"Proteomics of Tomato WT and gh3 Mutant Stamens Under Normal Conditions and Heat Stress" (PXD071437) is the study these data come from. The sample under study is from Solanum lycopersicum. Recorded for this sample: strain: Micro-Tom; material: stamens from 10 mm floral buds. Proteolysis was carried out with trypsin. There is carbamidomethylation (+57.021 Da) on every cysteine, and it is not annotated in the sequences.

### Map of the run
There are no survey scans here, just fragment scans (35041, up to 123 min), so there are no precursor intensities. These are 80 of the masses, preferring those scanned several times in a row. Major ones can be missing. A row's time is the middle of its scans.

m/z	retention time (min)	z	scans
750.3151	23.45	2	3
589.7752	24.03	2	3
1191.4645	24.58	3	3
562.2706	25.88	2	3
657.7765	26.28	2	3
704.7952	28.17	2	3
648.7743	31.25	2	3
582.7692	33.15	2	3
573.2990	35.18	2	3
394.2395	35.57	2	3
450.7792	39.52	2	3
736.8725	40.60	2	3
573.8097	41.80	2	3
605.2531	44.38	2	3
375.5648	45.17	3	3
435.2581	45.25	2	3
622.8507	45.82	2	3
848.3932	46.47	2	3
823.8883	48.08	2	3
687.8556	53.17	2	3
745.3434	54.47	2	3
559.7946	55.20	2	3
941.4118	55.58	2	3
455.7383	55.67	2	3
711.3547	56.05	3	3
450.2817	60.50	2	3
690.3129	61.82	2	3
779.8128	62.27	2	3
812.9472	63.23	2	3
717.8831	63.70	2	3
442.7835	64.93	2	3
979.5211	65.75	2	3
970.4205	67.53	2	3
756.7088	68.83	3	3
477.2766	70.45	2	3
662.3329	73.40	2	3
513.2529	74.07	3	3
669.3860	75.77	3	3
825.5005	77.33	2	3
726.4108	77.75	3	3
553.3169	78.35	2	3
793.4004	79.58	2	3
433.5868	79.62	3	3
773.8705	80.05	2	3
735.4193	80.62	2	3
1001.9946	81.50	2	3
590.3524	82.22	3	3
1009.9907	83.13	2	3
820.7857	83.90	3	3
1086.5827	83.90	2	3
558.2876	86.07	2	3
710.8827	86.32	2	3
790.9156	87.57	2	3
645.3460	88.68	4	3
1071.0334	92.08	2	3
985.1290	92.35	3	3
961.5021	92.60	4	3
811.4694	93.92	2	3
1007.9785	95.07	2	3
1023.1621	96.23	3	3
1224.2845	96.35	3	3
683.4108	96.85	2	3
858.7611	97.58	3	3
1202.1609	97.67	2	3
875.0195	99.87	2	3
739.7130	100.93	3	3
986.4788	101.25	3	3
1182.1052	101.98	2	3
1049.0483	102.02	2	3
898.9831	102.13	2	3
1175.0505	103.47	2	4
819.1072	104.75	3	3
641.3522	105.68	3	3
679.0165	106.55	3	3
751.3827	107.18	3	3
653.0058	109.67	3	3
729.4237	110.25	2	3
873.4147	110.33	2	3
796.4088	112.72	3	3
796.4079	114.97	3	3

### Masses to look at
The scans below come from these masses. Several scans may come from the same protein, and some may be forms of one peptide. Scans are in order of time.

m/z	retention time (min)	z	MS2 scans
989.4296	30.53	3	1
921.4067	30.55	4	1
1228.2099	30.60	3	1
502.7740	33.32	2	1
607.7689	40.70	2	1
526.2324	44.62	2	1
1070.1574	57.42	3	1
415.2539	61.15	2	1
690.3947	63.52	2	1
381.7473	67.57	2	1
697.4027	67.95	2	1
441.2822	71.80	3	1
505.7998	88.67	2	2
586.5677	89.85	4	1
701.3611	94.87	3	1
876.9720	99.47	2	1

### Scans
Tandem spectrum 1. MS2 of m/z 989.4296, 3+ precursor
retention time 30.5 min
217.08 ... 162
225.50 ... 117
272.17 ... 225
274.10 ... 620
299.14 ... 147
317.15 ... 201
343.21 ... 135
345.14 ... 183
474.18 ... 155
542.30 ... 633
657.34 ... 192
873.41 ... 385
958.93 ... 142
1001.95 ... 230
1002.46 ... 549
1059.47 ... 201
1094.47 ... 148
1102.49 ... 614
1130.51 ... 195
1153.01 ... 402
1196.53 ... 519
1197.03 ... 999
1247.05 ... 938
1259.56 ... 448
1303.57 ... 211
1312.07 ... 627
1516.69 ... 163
Identified fragments: 217.08 b2 | 272.17 y2 | 274.10 b3 | 317.15 a4 | 343.21 y3 | 345.14 b4 | 474.18 b5 | 542.30 y6 | 657.34 y7 | 873.41 y9 | 1001.95 y19++ | 1102.49 y21++ | 1130.51 y11 | 1153.01 y22++ | 1196.53 y23++ | 1197.03 y23++ 13C | 1247.05 y24++ | 1259.56 y12 | 1516.69 y14
Candidates, best first:
1. TDGAETSTSNSQAAEEKEEQSEDAGAAPR - 98%
From: Calnexin-like protein (LeCNX61.0, Q4W5U7)

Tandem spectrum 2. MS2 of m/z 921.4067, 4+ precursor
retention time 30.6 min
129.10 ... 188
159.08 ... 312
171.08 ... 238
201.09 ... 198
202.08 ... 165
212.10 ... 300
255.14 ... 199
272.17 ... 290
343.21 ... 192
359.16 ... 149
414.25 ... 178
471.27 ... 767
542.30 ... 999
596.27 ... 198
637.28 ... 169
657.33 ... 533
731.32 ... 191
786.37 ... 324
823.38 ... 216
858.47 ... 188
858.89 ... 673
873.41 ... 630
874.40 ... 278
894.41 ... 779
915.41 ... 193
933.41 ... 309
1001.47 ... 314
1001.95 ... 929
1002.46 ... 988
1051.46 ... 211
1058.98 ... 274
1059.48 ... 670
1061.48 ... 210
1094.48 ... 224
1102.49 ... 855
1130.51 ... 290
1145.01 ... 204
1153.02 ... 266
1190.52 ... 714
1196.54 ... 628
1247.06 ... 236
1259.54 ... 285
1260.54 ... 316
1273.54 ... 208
Relative to scan 1, this peptide measures about 716.33 Da heavier. Recurring here: scan 1's y9, y11, y12, y19++, y21++, y22++, y23++ and y24++. Shifted by that mass: that scan's b2 to 933.41 (b9 here), b4 to 1061.48 (b11 here), b5 to 1190.52 (b12 here).
Identified fragments: 159.08 b2 | 201.09 internal AE | 202.08 internal SN | 212.10 b3-H2O | 255.14 y2-NH3 | 272.17 y2 | 343.21 y3 | 359.16 b4 | 414.25 y4 | 471.27 y5 | 542.30 y6 | 637.28 b13-H2O++ | 657.33 y7 | 731.32 b15-H2O++ | 786.37 y8 | 823.38 y15++ | 858.89 y16++ | 873.41 y9 | 894.41 y17++ | 915.41 b9-H2O | 933.41 b9 | 1001.47 y10 | 1001.95 y19++ | 1058.98 y20++ | 1059.48 y20++ 13C | 1061.48 b11 | 1102.49 y21++ | 1130.51 y11 | 1153.02 y22++ | 1190.52 b12 | 1196.54 y23++ | 1247.06 y24++ | 1259.54 y12 | 1260.54 y12 13C | 1273.54 b13-H2O
Candidates, best first:
1. ASAETEKTDGAETSTSNSQAAEEKEEQSEDAGAAPR - 99%
From: Calnexin-like protein (LeCNX61.0, Q4W5U7)

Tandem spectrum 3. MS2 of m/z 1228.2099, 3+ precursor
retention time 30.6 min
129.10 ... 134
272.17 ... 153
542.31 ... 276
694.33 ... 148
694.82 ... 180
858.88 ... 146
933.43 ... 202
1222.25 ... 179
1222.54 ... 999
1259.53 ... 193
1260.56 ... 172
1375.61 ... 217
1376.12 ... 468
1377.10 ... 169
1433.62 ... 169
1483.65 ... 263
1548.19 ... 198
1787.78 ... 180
The same neutral mass as scan 2, in a different charge state and at about the same time. Recurring here: that scan's b9, y2, y6, y12 and y16++.
Identified fragments: 272.17 y2 | 542.31 y6 | 694.33 y13++ | 858.88 y16++ | 933.43 b9 | 1222.54 p-NH3+++ | 1259.53 y12 | 1375.61 y27++ | 1376.12 y27++ 13C | 1483.65 y29++ | 1787.78 y17
Candidates, best first:
1. ASAETEKTDGAETSTSNSQAAEEKEEQSEDAGAAPR - 60%
From: Calnexin-like protein (LeCNX61.0, Q4W5U7), if the peptide is right

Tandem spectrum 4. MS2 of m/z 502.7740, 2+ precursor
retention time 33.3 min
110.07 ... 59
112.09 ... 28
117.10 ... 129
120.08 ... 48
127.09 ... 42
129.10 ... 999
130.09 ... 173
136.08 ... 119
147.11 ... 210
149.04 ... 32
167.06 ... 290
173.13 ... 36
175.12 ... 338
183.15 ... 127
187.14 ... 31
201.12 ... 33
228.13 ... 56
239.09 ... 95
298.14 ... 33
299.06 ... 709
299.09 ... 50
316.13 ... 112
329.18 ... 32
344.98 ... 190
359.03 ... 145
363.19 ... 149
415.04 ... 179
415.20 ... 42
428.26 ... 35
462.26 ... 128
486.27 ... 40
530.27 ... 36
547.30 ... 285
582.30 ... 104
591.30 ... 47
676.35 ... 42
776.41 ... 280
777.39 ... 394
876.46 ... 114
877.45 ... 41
Identified fragments: 129.10 y1-H2O | 130.09 y1-NH3 | 147.11 y1 | 363.19 y3 | 415.20 internal VWE | 462.26 y4 | 591.30 y5 | 777.39 y6 | 876.46 y7
Candidates, best first:
1. KVWEVSEK - 99%
From: NADPH-protochlorophyllide oxidoreductase (POR, A0A3Q7IBI0)

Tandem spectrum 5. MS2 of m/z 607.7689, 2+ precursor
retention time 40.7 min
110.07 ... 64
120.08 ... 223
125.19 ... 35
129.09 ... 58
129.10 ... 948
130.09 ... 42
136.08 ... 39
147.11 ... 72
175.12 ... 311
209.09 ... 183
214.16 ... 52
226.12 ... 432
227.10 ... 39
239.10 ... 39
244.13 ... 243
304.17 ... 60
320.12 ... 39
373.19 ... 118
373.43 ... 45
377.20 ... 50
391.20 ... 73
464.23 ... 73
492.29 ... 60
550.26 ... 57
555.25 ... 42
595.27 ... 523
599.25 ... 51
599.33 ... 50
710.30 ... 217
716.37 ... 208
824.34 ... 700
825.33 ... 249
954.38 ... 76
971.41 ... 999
Identified fragments: 120.08 Imm-F | 175.12 y1 | 226.12 b2-H2O | 227.10 b2-NH3 | 244.13 b2 | 373.19 b3-H2O | 377.20 y3 | 391.20 b3 | 464.23 y4 | 550.26 y9++ | 595.27 y5 | 599.25 p-NH3++ | 710.30 y6 | 824.34 y7 | 954.38 y8-NH3 | 971.41 y8
Candidates, best first:
1. DKFNDMSAMR - 99%
From: Uncharacterized protein (LOC109119983, A0A3Q7EIJ5)

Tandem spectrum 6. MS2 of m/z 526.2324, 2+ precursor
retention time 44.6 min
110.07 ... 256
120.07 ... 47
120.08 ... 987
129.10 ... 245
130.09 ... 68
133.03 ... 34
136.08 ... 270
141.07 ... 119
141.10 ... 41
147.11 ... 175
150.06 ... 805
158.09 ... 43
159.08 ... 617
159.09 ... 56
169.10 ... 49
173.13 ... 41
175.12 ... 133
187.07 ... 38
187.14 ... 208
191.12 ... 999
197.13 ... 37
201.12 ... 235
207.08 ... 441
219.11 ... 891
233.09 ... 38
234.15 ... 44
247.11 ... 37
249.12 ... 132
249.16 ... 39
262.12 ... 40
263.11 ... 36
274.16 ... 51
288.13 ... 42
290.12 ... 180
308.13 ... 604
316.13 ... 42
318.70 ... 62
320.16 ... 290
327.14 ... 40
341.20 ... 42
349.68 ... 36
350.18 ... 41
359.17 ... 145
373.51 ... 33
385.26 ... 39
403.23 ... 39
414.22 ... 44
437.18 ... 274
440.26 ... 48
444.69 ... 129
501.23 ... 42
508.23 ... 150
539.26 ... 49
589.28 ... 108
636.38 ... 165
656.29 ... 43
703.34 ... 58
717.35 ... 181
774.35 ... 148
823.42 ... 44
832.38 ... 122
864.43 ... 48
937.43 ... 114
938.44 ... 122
Identified fragments: none made
Candidates, best first: unidentified

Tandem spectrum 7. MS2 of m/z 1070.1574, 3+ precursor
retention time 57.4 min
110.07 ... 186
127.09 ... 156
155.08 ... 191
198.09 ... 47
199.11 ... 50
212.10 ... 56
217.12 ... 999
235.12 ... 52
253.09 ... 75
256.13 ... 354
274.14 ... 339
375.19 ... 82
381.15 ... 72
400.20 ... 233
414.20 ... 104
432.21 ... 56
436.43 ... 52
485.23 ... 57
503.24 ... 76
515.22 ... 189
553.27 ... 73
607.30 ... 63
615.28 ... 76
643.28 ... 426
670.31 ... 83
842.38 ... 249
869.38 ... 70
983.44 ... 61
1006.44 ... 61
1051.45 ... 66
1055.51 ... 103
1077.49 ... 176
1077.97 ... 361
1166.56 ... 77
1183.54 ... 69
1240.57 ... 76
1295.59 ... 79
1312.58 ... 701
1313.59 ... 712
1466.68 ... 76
Identified fragments: 110.07 Imm-H | 127.09 internal GP-CO | 155.08 internal GP | 199.11 y2-H2O | 212.10 internal NP | 217.12 y2 | 235.12 internal PH | 253.09 internal HD | 256.13 y3-H2O | 274.14 y3 | 375.19 y4 | 381.15 internal HDQ | 400.20 b3 | 414.20 y5-H2O | 432.21 y5 | 503.24 y6 | 515.22 b4 | 553.27 internal PNLNN | 615.28 a5 | 643.28 b5 | 869.38 b7 | 1055.51 y11 | 1077.49 b20++ | 1312.58 b12 | 1313.59 b12 13C
Candidates, best first:
1. YVHDQPEGGTLDPHASSFTNPNLNNAGTGPT - 90%
From: Uncharacterized protein (LOC109119983, A0A3Q7EIJ5)

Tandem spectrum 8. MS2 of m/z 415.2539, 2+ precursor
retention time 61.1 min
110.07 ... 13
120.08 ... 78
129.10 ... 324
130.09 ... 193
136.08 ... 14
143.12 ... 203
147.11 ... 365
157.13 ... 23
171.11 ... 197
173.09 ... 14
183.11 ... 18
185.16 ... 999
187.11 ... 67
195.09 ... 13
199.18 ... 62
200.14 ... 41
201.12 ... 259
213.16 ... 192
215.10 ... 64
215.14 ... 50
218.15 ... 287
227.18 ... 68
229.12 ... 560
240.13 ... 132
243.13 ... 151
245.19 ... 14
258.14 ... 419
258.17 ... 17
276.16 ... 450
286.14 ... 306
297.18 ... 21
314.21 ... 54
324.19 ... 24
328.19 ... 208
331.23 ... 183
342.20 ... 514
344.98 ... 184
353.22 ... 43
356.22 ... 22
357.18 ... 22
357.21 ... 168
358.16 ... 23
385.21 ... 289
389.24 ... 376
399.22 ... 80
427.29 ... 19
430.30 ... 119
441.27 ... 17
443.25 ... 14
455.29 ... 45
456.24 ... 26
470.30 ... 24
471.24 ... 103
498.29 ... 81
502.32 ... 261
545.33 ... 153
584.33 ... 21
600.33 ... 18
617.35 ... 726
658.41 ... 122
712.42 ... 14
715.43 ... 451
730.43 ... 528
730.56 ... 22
Identified fragments: 129.10 y1-H2O | 130.09 y1-NH3 | 147.11 y1 | 185.16 a2 | 199.18 internal LL-CO | 201.12 internal LD-CO | 213.16 b2 | 215.14 internal LE-CO | 227.18 internal LL | 229.12 internal LD | 243.13 internal LE | 258.14 y2-H2O | 276.16 y2 | 328.19 b3 | 342.20 internal LDL | 356.22 internal LLE | 389.24 y3 | 441.27 b4 | 455.29 internal LDLL | 471.24 internal DLLE | 502.32 y4 | 617.35 y5 | 712.42 y6-H2O | 730.43 y6
Candidates, best first:
1. VLDLLEK - 50%
2. VLDLIEK - 50%
From: Calnexin-like protein (LeCNX61.0, Q4W5U7)
Probably mixed in: LGLDVIAK, 2+, precursor 414.76. Ions: 171.11 b2 | 218.15 y2 | 331.23 y3 | 399.22 b4 | 430.30 y4 | 498.29 b5 | 545.33 y5 | 658.41 y6 | 715.43 y7

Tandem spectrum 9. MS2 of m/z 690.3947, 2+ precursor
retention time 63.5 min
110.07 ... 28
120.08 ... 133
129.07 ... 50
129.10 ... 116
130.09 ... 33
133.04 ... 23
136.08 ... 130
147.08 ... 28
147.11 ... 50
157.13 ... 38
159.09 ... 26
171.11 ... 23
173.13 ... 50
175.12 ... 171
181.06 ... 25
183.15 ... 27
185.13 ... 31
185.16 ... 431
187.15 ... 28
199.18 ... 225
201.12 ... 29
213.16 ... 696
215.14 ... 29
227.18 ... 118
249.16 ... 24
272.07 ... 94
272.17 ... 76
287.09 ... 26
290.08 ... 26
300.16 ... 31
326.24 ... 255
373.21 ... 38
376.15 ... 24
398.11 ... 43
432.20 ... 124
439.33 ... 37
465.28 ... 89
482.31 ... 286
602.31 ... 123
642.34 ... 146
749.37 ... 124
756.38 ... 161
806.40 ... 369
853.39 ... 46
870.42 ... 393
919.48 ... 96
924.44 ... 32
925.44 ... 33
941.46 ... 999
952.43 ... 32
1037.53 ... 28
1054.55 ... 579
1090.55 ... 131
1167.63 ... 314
Identified fragments: 133.04 Imm-C(cam) | 157.13 internal IA-CO | 175.12 y1 | 185.13 internal IA | 185.16 a2 | 199.18 internal II-CO | 213.16 b2 | 227.18 internal II | 326.24 b3 | 439.33 b4 | 465.28 y4-NH3 | 482.31 y4 | 642.34 y5 | 756.38 y6 | 853.39 y7-NH3 | 870.42 y7 | 924.44 y8-NH3 | 925.44 y8-NH3 13C | 941.46 y8 | 1037.53 y9-NH3 | 1054.55 y9 | 1167.63 y10
Candidates, best first:
1. LVIIANNCPPIR - 99%
From: a variant or close relative of Ribosomal protein eL8/eL30/eS12/Gadd45 domain-containing protein (LOC101254162, A0A3Q7J0N1)

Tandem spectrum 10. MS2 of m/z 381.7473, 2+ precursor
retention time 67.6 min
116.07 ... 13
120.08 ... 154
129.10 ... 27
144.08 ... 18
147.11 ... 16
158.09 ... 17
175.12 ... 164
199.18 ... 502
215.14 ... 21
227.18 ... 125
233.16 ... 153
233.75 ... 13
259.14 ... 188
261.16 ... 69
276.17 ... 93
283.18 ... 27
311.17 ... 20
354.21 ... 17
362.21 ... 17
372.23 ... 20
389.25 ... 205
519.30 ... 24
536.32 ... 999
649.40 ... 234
Identified fragments: 120.08 Imm-F | 129.10 y1-H2O | 147.11 y1 | 199.18 a2 | 227.18 b2 | 233.16 internal IF-CO | 261.16 internal IF | 372.23 y4-NH3 | 389.25 y4 | 519.30 y5-NH3 | 536.32 y5 | 649.40 y6
Candidates, best first:
1. LIFGGKK - 98%
From: Calnexin-like protein (LeCNX61.0, Q4W5U7)

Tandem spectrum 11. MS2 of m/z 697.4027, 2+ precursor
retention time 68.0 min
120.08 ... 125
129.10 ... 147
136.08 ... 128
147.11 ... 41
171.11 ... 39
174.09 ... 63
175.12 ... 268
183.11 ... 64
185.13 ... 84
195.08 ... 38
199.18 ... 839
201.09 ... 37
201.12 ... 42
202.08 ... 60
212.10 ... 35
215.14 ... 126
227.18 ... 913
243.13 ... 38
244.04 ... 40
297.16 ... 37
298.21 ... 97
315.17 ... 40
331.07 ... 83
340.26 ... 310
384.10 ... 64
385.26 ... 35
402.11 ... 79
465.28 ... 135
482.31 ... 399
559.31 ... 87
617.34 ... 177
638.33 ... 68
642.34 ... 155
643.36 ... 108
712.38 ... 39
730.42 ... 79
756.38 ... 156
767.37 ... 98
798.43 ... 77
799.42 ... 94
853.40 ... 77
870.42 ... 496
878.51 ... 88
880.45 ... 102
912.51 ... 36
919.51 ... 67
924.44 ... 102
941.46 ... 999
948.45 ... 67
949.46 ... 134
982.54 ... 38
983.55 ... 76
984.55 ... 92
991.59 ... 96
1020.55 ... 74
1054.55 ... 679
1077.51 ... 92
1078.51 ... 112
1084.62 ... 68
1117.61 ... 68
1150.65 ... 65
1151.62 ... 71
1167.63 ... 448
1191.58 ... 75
Identified fragments: 175.12 y1 | 185.13 internal IA | 199.18 a2 | 227.18 b2 | 298.21 internal IIA | 340.26 b3 | 385.26 y3 | 465.28 y4-NH3 | 482.31 y4 | 642.34 y5 | 756.38 y6 | 853.40 y7-NH3 | 870.42 y7 | 924.44 y8-NH3 | 941.46 y8 | 1054.55 y9 | 1167.63 y10
Candidates, best first:
1. LIIIANNCPPLR - 99%
From: Ribosomal protein eL8/eL30/eS12/Gadd45 domain-containing protein (LOC101254162, A0A3Q7J0N1)

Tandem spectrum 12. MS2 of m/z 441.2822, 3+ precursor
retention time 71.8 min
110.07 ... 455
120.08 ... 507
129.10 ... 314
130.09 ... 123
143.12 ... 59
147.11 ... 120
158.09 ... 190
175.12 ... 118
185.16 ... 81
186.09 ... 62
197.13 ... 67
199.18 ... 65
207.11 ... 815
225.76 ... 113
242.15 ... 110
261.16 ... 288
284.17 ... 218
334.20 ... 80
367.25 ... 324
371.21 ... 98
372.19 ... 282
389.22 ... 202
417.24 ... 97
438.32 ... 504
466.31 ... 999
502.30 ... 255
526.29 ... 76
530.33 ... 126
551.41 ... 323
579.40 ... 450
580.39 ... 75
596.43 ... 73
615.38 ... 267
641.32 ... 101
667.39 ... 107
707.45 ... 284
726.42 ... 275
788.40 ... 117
Identified fragments: 129.10 y1-H2O | 130.09 y1-NH3 | 147.11 y1 | 175.12 b3-H2O++ | 242.15 internal LQ | 261.16 y2 | 367.25 b3 | 371.21 y3-H2O | 372.19 y3-NH3 | 389.22 y3 | 438.32 a4 | 466.31 b4 | 502.30 y4 | 551.41 a5 | 579.40 b5 | 615.38 y5 | 707.45 b6 | 726.42 y6-NH3
Candidates, best first:
1. RPLVLQLIQNK - 99%
From: Dynamin-type G domain-containing protein (A0A3Q7IVX4)

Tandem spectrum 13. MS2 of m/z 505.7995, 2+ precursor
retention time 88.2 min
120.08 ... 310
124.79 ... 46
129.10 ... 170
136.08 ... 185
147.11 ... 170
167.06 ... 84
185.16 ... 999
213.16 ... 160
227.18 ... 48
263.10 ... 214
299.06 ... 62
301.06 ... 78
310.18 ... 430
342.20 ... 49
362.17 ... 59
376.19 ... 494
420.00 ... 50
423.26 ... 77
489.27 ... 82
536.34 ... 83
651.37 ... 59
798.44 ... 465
Identified fragments: 120.08 Imm-F | 129.10 y1-H2O | 136.08 Imm-Y | 147.11 y1 | 185.16 a2 | 213.16 b2 | 227.18 internal LL | 263.10 internal FD | 310.18 y2 | 342.20 internal DLL | 362.17 internal VFD | 376.19 internal FDL | 423.26 y3 | 489.27 internal FDLL | 536.34 y4 | 651.37 y5 | 798.44 y6
Candidates, best first:
1. LVFDLLYK - 99%
From: Calnexin-like protein (LeCNX61.0, Q4W5U7)

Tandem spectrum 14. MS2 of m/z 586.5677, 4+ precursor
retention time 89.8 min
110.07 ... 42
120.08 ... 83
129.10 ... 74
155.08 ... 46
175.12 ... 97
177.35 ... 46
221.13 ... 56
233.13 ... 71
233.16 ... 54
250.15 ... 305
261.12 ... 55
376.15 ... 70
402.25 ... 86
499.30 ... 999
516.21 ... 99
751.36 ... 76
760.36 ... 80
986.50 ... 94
Identified fragments: 110.07 Imm-H | 120.08 Imm-F | 155.08 internal PG | 175.12 y1 | 233.13 internal PY-CO | 250.15 y5++ | 261.12 internal PY | 376.15 internal PYD | 402.25 y4 | 499.30 y5 | 751.36 b13-H2O++ | 760.36 b13++ | 986.50 b8
Candidates, best first:
1. IKHPDTFFPYDGTVLIPGIGR - 90%
From: Cell wall protein (A0A3Q7HEZ4)

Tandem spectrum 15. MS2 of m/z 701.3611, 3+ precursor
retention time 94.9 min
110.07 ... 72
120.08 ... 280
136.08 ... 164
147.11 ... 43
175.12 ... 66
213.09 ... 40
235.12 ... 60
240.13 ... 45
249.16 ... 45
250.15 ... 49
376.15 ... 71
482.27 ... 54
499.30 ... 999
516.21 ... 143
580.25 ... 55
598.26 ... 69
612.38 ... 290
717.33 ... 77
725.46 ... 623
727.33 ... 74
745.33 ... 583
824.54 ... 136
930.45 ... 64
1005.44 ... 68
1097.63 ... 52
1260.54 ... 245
Compared with scan 14, this peptide measures about 241.18 Da lighter. Recurring here: scan 14's y1, y5 and y5++. Shifted by that mass: that scan's b8 to 745.33 (b6 here).
Identified fragments: 110.07 Imm-H | 120.08 Imm-F | 136.08 Imm-Y | 175.12 y1 | 213.09 internal PD | 235.12 b2 | 250.15 y5++ | 376.15 internal PYD | 482.27 y5-NH3 | 499.30 y5 | 580.25 b5-H2O | 598.26 b5 | 612.38 y6 | 717.33 a6 | 725.46 y7 | 727.33 b6-H2O | 745.33 b6 | 824.54 y8 | 1005.44 b8 | 1097.63 y11 | 1260.54 b11-H2O
Candidates, best first:
1. HPDTFFPYDGTVLIPGIGR - 99%
From: Cell wall protein (A0A3Q7HEZ4)

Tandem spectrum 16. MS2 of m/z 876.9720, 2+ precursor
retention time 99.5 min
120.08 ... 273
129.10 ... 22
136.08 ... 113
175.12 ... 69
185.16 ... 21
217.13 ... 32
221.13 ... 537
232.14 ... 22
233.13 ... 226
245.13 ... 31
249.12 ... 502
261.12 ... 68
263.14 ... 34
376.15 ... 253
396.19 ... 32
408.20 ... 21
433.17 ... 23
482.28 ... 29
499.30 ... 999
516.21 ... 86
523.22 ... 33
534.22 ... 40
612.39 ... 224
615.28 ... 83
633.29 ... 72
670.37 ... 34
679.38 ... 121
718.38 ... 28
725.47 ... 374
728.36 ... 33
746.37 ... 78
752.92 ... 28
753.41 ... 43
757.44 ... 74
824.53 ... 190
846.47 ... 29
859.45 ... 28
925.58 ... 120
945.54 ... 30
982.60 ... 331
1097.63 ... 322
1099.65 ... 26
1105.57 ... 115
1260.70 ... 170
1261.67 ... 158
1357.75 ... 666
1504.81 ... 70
Relative to scan 15, the neutral mass is about 349.13 Da lighter. Recurring here: that scan's y1, y5, y6, y7, y8 and y11. Shifted by that mass: that scan's b5 to 249.12 (b2 here), b6 to 396.19 (b3 here).
Identified fragments: 120.08 Imm-F | 136.08 Imm-Y | 175.12 y1 | 217.13 internal FP-CO | 221.13 a2 | 232.14 y2 | 233.13 internal PY-CO | 245.13 internal FP | 249.12 b2 | 261.12 internal PY | 376.15 internal PYD | 396.19 b3 | 433.17 internal PYDG | 482.28 y5-NH3 | 499.30 y5 | 523.22 internal FPYD | 534.22 internal PYDGT | 612.39 y6 | 633.29 internal PYDGTV | 670.37 y13-H2O++ | 679.38 y13++ | 725.47 y7 | 752.92 y14++ | 753.41 y14++ 13C | 824.53 y8 | 925.58 y9 | 982.60 y10 | 1097.63 y11 | 1260.70 y12 | 1357.75 y13 | 1504.81 y14
Candidates, best first:
1. TFFPYDGTVLIPGIGR - 99%
From: Cell wall protein (A0A3Q7HEZ4)

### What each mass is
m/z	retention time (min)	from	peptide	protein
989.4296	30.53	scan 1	TDGAETSTSNSQAAEEKEEQSEDAGAAPR	LeCNX61.0
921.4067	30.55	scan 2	ASAETEKTDGAETSTSNSQAAEEKEEQSEDAGAAPR	LeCNX61.0
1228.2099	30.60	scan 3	ASAETEKTDGAETSTSNSQAAEEKEEQSEDAGAAPR (uncertain)	LeCNX61.0, if the peptide is right
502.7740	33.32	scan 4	KVWEVSEK	POR
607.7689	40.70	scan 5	DKFNDMSAMR	Uncharacterized protein (A0A3Q7EIJ5)
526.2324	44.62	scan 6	no label	-
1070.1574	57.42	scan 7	YVHDQPEGGTLDPHASSFTNPNLNNAGTGPT	Uncharacterized protein (A0A3Q7EIJ5)
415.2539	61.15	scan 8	VLDLLEK (I or L uncertain)	LeCNX61.0
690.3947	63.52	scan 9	LVIIANNCPPIR	a variant or close relative of Ribosomal protein eL8/eL30/eS12/Gadd45 domain-containing protein (A0A3Q7J0N1)
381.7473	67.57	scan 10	LIFGGKK	LeCNX61.0
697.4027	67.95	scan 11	LIIIANNCPPLR	Ribosomal protein eL8/eL30/eS12/Gadd45 domain-containing protein (A0A3Q7J0N1)
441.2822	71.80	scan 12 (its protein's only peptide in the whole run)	RPLVLQLIQNK	Dynamin-type G domain-containing protein (A0A3Q7IVX4) (rests on one peptide)
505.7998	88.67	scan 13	LVFDLLYK	LeCNX61.0
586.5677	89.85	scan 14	IKHPDTFFPYDGTVLIPGIGR	Cell wall protein (A0A3Q7HEZ4)
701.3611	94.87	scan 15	HPDTFFPYDGTVLIPGIGR	Cell wall protein (A0A3Q7HEZ4)
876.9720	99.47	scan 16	TFFPYDGTVLIPGIGR	Cell wall protein (A0A3Q7HEZ4)

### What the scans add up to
- Scans 1, 2, 8, 10 and 13: 5 peptides of Calnexin-like protein (LeCNX61.0, Q4W5U7). These scans cover residues 431-438, 452-458, 484-490 and 496-531 of its 538 residues. Scan 3 may belong here too.
- Scans 5 and 7: 2 peptides of Uncharacterized protein (LOC109119983, A0A3Q7EIJ5). These scans cover residues 6-15 and 70-100 of its 104 residues.
- Scans 9 and 11: 2 peptides of Ribosomal protein eL8/eL30/eS12/Gadd45 domain-containing protein (LOC101254162, A0A3Q7J0N1) or of its close relatives.
- Scans 14, 15 and 16: 3 peptides of Cell wall protein (A0A3Q7HEZ4). These scans cover residues 14-34 of its 101 residues.